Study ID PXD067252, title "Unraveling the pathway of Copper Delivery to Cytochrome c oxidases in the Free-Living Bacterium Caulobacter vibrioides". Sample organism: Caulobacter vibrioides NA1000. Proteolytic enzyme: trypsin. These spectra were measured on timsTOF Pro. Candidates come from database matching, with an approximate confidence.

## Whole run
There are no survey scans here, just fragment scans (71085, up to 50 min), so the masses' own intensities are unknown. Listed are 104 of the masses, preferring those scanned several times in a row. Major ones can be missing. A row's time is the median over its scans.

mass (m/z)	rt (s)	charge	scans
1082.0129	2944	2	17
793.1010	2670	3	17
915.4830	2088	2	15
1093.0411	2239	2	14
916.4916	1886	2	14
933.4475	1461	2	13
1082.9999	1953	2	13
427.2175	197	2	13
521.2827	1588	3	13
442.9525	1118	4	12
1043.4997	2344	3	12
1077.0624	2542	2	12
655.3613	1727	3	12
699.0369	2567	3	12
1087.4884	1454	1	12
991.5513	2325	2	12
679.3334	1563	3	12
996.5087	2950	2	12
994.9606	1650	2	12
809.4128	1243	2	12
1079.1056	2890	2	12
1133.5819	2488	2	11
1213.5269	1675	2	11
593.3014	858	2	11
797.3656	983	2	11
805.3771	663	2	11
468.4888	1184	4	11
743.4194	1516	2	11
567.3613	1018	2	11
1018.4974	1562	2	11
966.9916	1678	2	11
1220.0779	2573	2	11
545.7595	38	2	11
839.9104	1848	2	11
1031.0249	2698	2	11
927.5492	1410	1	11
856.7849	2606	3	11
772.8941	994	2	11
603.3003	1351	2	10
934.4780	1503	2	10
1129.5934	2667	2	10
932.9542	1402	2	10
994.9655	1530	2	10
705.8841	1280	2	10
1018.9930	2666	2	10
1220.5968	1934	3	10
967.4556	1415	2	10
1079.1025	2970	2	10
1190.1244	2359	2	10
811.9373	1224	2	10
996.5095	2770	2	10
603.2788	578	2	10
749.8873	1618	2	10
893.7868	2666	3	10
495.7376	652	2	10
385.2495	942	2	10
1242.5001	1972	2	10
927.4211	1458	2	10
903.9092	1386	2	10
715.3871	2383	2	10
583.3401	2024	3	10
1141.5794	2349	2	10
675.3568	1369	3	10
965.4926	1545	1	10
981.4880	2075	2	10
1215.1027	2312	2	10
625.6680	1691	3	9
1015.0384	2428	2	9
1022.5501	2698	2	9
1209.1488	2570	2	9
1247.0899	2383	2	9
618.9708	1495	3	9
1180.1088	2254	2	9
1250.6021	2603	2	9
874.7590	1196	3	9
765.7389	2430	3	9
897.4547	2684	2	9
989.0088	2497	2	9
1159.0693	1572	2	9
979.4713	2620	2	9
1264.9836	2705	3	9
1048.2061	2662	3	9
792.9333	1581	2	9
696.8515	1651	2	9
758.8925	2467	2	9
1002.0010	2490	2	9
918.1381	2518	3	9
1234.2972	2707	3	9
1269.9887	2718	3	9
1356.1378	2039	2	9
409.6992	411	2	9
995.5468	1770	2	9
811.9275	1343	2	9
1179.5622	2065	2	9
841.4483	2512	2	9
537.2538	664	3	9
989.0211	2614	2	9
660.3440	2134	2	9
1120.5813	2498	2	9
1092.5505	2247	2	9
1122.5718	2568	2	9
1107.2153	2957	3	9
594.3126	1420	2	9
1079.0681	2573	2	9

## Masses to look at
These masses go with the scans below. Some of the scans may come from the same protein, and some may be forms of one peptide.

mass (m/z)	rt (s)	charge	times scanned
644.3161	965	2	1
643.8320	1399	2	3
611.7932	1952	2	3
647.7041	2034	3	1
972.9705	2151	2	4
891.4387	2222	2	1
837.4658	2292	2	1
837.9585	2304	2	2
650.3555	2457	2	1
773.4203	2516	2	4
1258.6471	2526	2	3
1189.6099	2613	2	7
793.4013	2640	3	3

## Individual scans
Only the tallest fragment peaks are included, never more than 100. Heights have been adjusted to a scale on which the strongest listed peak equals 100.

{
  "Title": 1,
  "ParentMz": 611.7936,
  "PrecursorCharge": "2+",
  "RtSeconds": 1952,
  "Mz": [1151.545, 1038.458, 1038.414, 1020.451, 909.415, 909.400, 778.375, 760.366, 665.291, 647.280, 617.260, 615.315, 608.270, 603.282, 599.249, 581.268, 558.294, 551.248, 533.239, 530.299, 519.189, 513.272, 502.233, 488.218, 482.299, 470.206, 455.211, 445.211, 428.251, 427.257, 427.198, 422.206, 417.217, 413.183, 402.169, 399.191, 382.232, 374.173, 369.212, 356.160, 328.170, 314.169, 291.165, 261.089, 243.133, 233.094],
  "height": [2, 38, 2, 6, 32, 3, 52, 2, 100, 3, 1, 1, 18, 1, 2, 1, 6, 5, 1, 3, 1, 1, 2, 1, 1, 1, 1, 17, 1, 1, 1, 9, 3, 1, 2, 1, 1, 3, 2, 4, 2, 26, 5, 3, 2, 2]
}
Top candidate: AIEMLGGEMGSK
Conf.: near certain
Close rivals: none in contention
Source protein: Fumarate hydratase class II (fumC, Q9A6I5)
Labelled peaks:
233.094	EM-CO internal
243.133	IE internal
261.089	EM internal
291.165	y3
314.169	b3
356.160	IEM-H2O internal
374.173	IEM internal
417.217	a4
422.206	y4
427.198	b4-H2O
445.211	b4
455.211	y9++
530.299	a5
533.239	y5-H2O
551.248	y5
558.294	b5
603.282	prec-NH3++
608.270	y6
615.315	b6
647.280	y7-H2O
665.291	y7
760.366	y8-H2O
778.375	y8
909.415	y9
1020.451	y10-H2O
1038.458	y10
1151.545	y11

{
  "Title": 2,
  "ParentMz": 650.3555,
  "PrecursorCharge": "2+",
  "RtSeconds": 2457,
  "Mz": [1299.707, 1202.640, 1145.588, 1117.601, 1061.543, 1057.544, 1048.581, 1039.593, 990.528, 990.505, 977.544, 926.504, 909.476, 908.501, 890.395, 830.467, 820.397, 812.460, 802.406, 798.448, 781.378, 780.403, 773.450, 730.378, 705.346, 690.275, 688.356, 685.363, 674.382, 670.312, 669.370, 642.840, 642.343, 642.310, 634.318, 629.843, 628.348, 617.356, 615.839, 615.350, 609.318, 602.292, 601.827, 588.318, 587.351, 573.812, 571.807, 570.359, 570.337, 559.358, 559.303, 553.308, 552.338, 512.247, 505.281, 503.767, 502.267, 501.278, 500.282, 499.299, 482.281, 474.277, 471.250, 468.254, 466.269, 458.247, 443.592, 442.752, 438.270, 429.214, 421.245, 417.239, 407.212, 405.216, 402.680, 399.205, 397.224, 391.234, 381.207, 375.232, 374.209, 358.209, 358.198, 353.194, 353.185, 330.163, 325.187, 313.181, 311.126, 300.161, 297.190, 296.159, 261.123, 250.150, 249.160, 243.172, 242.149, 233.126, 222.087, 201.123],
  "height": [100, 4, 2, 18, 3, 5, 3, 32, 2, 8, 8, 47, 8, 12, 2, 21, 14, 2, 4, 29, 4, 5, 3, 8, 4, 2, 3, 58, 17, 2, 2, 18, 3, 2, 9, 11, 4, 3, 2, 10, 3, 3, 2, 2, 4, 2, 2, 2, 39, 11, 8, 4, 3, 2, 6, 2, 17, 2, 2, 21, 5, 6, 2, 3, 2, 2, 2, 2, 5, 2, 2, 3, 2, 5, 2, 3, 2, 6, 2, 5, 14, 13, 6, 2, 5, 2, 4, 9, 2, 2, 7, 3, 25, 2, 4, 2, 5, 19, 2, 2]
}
Top candidate: PYIQIDAPINR
Conf.: near certain
Close rivals: none in contention
Source protein: DegP/HtrA-family serine protease (CCNA_02846, A0A0H3CA51)
Labelled peaks:
233.126	a2
242.149	IQ internal
261.123	b2
325.187	PIN internal
374.209	b3
405.216	YIQ internal
499.299	y4
502.267	b4
553.308	y5-NH3
570.337	y5
587.351	a5
601.827	y10++
615.350	b5
685.363	y6
730.378	b6
798.448	y7
908.501	y8-H2O
909.476	y8-NH3
926.504	y8
1039.593	y9
1299.707	prec

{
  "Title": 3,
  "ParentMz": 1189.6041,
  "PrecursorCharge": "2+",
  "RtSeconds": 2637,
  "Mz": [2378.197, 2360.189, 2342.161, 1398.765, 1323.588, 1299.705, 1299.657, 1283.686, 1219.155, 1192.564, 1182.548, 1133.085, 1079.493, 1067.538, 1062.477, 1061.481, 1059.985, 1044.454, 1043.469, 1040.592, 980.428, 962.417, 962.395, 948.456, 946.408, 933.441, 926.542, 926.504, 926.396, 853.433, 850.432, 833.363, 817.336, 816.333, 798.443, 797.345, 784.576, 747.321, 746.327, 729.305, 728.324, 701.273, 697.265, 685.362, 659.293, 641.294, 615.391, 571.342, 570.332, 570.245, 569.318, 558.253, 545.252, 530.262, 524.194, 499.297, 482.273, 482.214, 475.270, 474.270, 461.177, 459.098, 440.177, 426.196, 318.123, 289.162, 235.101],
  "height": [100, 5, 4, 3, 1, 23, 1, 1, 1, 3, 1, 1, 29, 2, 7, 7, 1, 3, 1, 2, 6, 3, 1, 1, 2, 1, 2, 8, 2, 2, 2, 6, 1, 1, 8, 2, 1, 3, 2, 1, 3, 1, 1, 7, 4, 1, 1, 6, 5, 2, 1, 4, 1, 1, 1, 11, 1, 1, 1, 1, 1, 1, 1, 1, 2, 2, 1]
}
Against scan 2, this peptide measures about 1078.50 Da heavier. Recurring here: that scan's y4, y5, y6, y7 and y8.
Top candidate: NLNDTTSSFVPYIQIDAPINR
Conf.: near certain
Close rivals: none in contention
Source protein: DegP/HtrA-family serine protease (CCNA_02846, A0A0H3CA51)
Labelled peaks:
289.162	y2
440.177	b4-NH3
482.273	y4-NH3
499.297	y4
558.253	b5
570.332	y5
641.294	b6-H2O
659.293	b6
685.362	y6
728.324	b7-H2O
729.305	b7-NH3
746.327	b7
798.443	y7
816.333	b8-NH3
833.363	b8
926.504	y8
962.417	b9-H2O
980.428	b9
1061.481	b10-H2O
1062.477	b10-NH3
1067.538	y19-NH3++
1079.493	b10
1299.705	y11
1398.765	y12
2378.197	prec

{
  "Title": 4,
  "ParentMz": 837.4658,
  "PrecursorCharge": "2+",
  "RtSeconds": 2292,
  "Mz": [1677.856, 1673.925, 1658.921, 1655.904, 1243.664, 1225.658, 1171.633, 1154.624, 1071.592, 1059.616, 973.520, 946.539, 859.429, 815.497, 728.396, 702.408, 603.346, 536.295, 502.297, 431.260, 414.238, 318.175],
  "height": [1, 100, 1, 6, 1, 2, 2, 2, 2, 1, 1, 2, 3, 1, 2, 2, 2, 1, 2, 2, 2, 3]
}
Top candidate: KGVENSLMLVTALNGK
Conf.: near certain
Close rivals: none in contention
Source protein: Fumarate hydratase class II (fumC, Q9A6I5)
Labelled peaks:
318.175	y3
414.238	b4
431.260	y4
502.297	y5
536.295	b10++
603.346	y6
702.408	y7
728.396	b7
815.497	y8
859.429	b8
946.539	y9
1059.616	y10
1071.592	b10
1154.624	b11-H2O
1225.658	b12-H2O
1243.664	b12
1673.925	prec

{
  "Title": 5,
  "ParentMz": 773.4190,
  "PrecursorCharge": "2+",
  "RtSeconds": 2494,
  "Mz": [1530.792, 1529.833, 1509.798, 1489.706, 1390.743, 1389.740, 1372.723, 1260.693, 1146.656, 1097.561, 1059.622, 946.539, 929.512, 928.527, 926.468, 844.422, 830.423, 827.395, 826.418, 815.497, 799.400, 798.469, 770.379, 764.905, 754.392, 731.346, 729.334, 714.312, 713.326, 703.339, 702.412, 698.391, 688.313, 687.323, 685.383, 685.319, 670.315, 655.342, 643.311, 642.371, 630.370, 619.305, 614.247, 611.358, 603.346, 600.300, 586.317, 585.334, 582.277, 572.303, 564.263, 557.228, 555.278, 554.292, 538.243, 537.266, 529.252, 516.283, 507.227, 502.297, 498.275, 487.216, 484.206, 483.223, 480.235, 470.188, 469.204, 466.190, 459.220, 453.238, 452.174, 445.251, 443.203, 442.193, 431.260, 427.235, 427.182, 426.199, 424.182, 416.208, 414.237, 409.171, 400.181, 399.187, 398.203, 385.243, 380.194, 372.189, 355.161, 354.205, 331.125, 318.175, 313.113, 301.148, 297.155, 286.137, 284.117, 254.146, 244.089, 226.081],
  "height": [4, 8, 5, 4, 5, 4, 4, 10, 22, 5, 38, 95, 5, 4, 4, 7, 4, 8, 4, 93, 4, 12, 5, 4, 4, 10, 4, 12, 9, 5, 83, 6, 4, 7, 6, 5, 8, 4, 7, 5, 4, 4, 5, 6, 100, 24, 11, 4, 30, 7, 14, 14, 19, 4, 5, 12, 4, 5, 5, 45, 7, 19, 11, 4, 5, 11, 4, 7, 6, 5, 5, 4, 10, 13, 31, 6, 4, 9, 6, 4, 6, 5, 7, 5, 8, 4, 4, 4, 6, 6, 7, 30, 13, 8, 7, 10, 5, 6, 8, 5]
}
Against scan 4, this peptide measures about 128.09 Da lighter. Recurring here: scan 4's y3, y4, y5, y6, y7, y8, y9 and y10. Moved by the same mass: that scan's b4 to 286.137 (b3 here), b7 to 600.300 (b6 here), b8 to 731.346 (b7 here).
Top candidate: GVENSLMLVTALNGK
Conf.: near certain
Close rivals: none in contention
Source protein: Fumarate hydratase class II (fumC, Q9A6I5)
Labelled peaks:
286.137	b3
301.148	y3-NH3
313.113	ENS-H2O internal
318.175	y3
331.125	ENS internal
372.189	a4
385.243	LVTA internal
400.181	b4
414.237	y4-NH3
431.260	y4
445.251	SLML internal
459.220	a5
469.204	b5-H2O
470.188	b5-NH3
487.216	b5
502.297	y5
572.303	a6
585.334	y6-H2O
586.317	y6-NH3
600.300	b6
603.346	y6
685.383	y7-NH3
702.412	y7
703.339	a7
713.326	b7-H2O
714.312	b7-NH3
731.346	b7
764.905	prec-NH3++
798.469	y8-NH3
815.497	y8
826.418	b8-H2O
827.395	b8-NH3
844.422	b8
926.468	b9-NH3
928.527	y9-H2O
929.512	y9-NH3
946.539	y9
1059.622	y10
1097.561	b11-H2O
1146.656	y11
1260.693	y12
1372.723	y13-NH3
1389.740	y13
1390.743	y13 iso1

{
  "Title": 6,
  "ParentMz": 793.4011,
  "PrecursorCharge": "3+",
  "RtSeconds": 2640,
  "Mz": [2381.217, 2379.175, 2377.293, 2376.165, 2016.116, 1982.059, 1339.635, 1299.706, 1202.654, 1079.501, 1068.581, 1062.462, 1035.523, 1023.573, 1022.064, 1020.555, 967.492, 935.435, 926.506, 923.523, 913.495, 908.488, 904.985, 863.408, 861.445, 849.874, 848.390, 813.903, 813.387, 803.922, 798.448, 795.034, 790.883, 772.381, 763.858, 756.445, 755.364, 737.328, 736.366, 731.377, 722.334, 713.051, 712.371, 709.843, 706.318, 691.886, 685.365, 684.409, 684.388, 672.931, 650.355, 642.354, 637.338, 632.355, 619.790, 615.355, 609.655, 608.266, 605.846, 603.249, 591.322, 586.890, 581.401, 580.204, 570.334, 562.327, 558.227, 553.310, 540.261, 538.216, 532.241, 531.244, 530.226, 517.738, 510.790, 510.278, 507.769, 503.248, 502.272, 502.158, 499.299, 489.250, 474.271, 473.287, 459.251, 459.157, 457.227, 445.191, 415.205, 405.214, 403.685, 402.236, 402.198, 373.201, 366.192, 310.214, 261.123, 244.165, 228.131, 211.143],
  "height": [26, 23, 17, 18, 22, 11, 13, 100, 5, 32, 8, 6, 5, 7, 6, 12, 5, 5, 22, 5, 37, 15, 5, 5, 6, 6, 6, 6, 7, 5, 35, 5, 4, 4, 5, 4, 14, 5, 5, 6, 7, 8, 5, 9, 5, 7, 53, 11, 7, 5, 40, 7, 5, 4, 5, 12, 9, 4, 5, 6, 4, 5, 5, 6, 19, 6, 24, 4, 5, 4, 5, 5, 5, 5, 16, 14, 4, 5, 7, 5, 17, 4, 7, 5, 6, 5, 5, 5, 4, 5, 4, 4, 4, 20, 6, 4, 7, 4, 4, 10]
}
The same neutral mass as scan 3, in a different charge state and at about the same time. Shared peaks include that scan's b10, y4, y5, y6, y7, y8 and y11.
Top candidate: NLNDTTSSFVPYIQIDAPINR
Conf.: very likely
Close rivals: none in contention
Source protein: DegP/HtrA-family serine protease (CCNA_02846, A0A0H3CA51)
Labelled peaks:
405.214	YIQ internal
499.299	y4
553.310	y5-NH3
570.334	y5
650.355	y11++
685.365	y6
798.448	y7
908.488	y8-H2O
926.506	y8
1079.501	b10
1202.654	y10
1299.706	y11

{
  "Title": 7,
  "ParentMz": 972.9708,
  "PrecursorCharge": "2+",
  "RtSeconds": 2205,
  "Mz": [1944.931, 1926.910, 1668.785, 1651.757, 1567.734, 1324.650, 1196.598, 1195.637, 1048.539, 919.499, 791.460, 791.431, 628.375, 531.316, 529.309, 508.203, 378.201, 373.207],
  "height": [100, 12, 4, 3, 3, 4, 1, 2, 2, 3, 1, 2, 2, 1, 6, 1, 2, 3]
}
Top candidate: YLTNEEFEQYVRPEK
Conf.: near certain
Close rivals: none in contention
Source protein: Fumarate hydratase class II (fumC, Q9A6I5)
Labelled peaks:
373.207	y3
378.201	b3
529.309	y4
628.375	y5
791.431	y6
919.499	y7
1048.539	y8
1324.650	y10
1567.734	y12
1651.757	b13-H2O
1668.785	y13
1944.931	prec

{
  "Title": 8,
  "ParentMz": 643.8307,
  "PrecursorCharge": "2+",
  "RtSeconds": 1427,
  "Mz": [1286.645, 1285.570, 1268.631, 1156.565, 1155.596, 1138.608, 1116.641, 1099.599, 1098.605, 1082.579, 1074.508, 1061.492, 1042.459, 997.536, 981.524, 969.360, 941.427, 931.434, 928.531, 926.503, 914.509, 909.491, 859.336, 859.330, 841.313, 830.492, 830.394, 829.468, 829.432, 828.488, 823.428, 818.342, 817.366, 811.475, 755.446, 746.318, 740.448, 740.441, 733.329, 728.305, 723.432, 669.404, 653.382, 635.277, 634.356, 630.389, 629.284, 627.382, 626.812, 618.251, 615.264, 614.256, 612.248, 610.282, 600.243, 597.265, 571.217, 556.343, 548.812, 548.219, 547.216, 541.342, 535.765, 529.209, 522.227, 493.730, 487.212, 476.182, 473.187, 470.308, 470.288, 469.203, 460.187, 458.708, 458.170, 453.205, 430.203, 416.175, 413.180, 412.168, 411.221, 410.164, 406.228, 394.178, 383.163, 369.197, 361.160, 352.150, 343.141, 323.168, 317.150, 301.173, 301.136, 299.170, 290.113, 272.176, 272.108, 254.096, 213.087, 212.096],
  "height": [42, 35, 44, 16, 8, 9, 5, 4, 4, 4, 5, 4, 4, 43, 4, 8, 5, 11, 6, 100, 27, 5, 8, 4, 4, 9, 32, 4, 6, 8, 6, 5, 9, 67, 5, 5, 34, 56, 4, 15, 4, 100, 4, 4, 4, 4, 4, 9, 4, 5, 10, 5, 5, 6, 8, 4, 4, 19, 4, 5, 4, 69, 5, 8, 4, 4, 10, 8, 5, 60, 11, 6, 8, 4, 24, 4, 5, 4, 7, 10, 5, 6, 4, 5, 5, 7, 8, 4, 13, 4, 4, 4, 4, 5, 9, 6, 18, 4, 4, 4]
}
Top candidate: MGTADAAQAPVVR
Conf.: near certain
Close rivals: none in contention
Source protein: DegP/HtrA-family serine protease (CCNA_02846, A0A0H3CA51)
Labelled peaks:
272.108	b3-H2O
290.113	b3
343.141	b4-H2O
361.160	b4
458.170	b5-H2O
470.308	y4
476.182	b5
529.209	b6-H2O
541.342	y5
547.216	b6
600.243	b7-H2O
618.251	b7
669.404	y6
728.305	b8-H2O
740.441	y7
746.318	b8
811.475	y8
817.366	b9
909.491	y9-NH3
926.503	y9
997.536	y10
1098.605	y11
1099.599	y11 iso1
1155.596	y12
1286.645	prec

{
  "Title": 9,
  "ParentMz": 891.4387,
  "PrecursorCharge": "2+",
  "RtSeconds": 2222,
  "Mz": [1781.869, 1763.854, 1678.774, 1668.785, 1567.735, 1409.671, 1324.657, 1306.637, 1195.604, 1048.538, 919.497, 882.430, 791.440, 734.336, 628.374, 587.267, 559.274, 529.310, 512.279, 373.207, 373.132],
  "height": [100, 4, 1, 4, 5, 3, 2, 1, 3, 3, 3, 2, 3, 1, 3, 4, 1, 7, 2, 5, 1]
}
Against scan 7, the neutral mass is about 163.06 Da lighter. Shared peaks include scan 7's y4, y5, y6, y7, y8, y10, y12 and y13.
Top candidate: LTNEEFEQYVRPEK
Conf.: near certain
Close rivals: none in contention
Source protein: Fumarate hydratase class II (fumC, Q9A6I5)
Labelled peaks:
373.132	NEE internal
373.207	y3
512.279	y4-NH3
529.310	y4
559.274	a5
587.267	b5
628.374	y5
734.336	b6
791.440	y6
882.430	prec-H2O++
919.497	y7
1048.538	y8
1195.604	y9
1306.637	y10-H2O
1324.657	y10
1409.671	b11
1567.735	y12
1668.785	y13
1781.869	prec

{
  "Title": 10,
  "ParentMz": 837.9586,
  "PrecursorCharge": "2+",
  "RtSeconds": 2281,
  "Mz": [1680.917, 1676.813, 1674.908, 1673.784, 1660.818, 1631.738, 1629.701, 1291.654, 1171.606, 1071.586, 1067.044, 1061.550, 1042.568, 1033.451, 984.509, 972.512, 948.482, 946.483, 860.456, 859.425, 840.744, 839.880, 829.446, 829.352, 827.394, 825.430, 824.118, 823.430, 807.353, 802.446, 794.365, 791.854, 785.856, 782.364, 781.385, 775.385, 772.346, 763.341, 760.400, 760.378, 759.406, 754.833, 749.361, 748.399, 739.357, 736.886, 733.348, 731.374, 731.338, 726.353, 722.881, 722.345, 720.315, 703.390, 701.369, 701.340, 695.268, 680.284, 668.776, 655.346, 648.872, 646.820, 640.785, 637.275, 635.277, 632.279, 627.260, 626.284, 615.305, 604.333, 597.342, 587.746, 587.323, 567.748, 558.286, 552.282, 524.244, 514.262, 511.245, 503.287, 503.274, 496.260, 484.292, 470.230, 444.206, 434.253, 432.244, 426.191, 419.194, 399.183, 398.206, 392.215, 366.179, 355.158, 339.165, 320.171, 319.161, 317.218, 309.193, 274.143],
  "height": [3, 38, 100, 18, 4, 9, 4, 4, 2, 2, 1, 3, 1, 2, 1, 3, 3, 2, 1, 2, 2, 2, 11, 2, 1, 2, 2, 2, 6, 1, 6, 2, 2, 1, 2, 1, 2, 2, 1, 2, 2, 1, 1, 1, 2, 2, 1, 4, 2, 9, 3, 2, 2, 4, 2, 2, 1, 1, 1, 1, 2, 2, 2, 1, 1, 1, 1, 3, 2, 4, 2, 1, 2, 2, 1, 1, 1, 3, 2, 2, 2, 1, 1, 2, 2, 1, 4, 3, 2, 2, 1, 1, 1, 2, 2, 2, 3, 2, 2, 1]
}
Top candidate: unknown

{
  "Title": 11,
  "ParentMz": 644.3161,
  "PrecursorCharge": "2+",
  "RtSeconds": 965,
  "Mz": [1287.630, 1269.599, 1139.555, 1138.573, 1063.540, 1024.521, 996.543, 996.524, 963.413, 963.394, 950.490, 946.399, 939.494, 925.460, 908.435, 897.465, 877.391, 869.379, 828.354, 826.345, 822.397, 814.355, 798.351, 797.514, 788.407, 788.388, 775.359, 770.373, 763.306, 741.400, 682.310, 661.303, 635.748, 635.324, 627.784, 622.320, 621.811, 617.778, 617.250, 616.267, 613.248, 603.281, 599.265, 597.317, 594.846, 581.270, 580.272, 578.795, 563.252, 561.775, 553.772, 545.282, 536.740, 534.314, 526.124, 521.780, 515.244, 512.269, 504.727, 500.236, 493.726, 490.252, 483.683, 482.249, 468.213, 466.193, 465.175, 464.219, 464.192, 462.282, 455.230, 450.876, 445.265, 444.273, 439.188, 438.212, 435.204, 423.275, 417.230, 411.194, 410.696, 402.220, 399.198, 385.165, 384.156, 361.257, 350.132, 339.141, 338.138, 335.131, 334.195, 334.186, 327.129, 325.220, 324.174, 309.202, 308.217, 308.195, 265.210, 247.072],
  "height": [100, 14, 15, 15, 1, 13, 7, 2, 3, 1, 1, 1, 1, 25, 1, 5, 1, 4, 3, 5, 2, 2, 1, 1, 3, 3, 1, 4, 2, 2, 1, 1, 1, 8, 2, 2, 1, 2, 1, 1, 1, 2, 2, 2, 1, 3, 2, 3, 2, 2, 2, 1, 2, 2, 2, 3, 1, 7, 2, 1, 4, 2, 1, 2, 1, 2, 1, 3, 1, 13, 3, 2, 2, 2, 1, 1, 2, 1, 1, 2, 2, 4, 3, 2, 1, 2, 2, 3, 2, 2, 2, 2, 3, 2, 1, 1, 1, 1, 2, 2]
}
Top candidate: KPVHPNDHVNM
Conf.: near certain
Close rivals: none in contention
Source protein: Fumarate hydratase class II (fumC, Q9A6I5)
Labelled peaks:
247.072	y2-NH3
308.195	b3-NH3
325.220	b3
327.129	PND internal
334.186	PVH internal
444.273	b4-H2O
462.282	b4
464.192	HPND internal
500.236	y4
545.282	PVHPN internal
580.272	y10++
635.324	prec-H2O++
788.407	b7
826.345	y7
897.465	a8
908.435	b8-NH3
925.460	b8
946.399	y8-NH3
963.413	y8
996.543	a9
1024.521	b9
1138.573	b10
1287.630	prec

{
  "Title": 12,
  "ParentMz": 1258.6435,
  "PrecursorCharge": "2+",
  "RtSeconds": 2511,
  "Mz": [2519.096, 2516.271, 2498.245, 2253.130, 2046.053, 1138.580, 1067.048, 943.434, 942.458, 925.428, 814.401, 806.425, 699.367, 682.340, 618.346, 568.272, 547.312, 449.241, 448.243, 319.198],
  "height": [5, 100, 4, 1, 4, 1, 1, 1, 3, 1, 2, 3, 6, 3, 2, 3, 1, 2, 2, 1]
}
Top candidate: GDVLSNIN(deam)GAPVTSVADVTSAVETAK
Conf.: very likely
Close rivals: none in contention
Source protein: DegP/HtrA-family serine protease (CCNA_02846, A0A0H3CA51)
Labelled peaks:
319.198	y3
448.243	y4
547.312	y5
568.272	b6-H2O
618.346	y6
682.340	b7-NH3
699.367	b7
806.425	y8
814.401	b8
925.428	b10-NH3
942.458	b10
1138.580	b12
2516.271	prec

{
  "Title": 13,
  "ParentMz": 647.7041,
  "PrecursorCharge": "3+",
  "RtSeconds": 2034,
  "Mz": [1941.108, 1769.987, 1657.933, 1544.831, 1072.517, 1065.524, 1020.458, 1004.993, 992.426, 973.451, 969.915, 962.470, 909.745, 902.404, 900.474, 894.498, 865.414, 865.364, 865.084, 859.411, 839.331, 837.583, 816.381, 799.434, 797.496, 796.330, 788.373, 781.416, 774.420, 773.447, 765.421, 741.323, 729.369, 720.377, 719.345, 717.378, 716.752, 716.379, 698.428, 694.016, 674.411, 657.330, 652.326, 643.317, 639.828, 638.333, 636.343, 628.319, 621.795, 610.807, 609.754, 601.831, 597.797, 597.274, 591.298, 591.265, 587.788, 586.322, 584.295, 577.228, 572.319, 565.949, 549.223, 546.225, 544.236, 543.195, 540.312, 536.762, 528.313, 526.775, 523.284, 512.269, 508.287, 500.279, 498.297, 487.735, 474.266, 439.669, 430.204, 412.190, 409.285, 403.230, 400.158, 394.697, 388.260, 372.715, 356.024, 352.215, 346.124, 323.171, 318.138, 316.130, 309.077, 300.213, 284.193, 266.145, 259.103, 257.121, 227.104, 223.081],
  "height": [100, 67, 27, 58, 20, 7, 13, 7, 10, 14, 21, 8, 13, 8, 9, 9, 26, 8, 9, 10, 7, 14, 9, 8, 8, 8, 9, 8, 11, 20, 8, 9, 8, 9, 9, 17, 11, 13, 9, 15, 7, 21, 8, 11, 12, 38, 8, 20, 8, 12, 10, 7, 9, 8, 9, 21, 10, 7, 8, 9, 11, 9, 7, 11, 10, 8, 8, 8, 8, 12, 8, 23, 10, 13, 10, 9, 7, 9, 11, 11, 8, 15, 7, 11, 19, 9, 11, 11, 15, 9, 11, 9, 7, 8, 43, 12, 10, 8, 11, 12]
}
Top candidate: GLLIIGVKGDSDAGEKGLAK
Conf.: very likely
Close rivals: none in contention
Source protein: DegP/HtrA-family serine protease (CCNA_02846, A0A0H3CA51)
Labelled peaks:
284.193	b3
388.260	y4
536.762	y11-H2O++
638.333	y13++
716.379	y15++
773.447	y8
1072.517	y11-H2O
1544.831	y16
1657.933	y17
1941.108	prec

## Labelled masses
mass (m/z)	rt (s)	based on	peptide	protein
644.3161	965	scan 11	KPVHPNDHVNM	fumC
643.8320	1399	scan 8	MGTADAAQAPVVR	DegP/HtrA-family serine protease (A0A0H3CA51)
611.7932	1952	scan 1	AIEMLGGEMGSK	fumC
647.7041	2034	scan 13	GLLIIGVKGDSDAGEKGLAK	DegP/HtrA-family serine protease (A0A0H3CA51)
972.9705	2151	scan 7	YLTNEEFEQYVRPEK	fumC
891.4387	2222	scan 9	LTNEEFEQYVRPEK	fumC
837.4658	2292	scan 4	KGVENSLMLVTALNGK	fumC
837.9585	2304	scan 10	no label	-
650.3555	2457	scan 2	PYIQIDAPINR	DegP/HtrA-family serine protease (A0A0H3CA51)
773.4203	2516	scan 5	GVENSLMLVTALNGK	fumC
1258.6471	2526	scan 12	GDVLSNIN(deam)GAPVTSVADVTSAVETAK	DegP/HtrA-family serine protease (A0A0H3CA51)
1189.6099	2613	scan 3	NLNDTTSSFVPYIQIDAPINR	DegP/HtrA-family serine protease (A0A0H3CA51)
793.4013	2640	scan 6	NLNDTTSSFVPYIQIDAPINR	DegP/HtrA-family serine protease (A0A0H3CA51)

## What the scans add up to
- Scans 1, 4, 5, 7, 9 and 11: 6 peptides of Fumarate hydratase class II (fumC, Q9A6I5). These scans cover residues 114-136, 400-415 and 444-458 of its 463 residues.
- Scans 2, 3, 6, 8, 12 and 13: 5 peptides of DegP/HtrA-family serine protease (CCNA_02846, A0A0H3CA51). These scans cover residues 30-42, 233-253 and 459-504 of its 530 residues.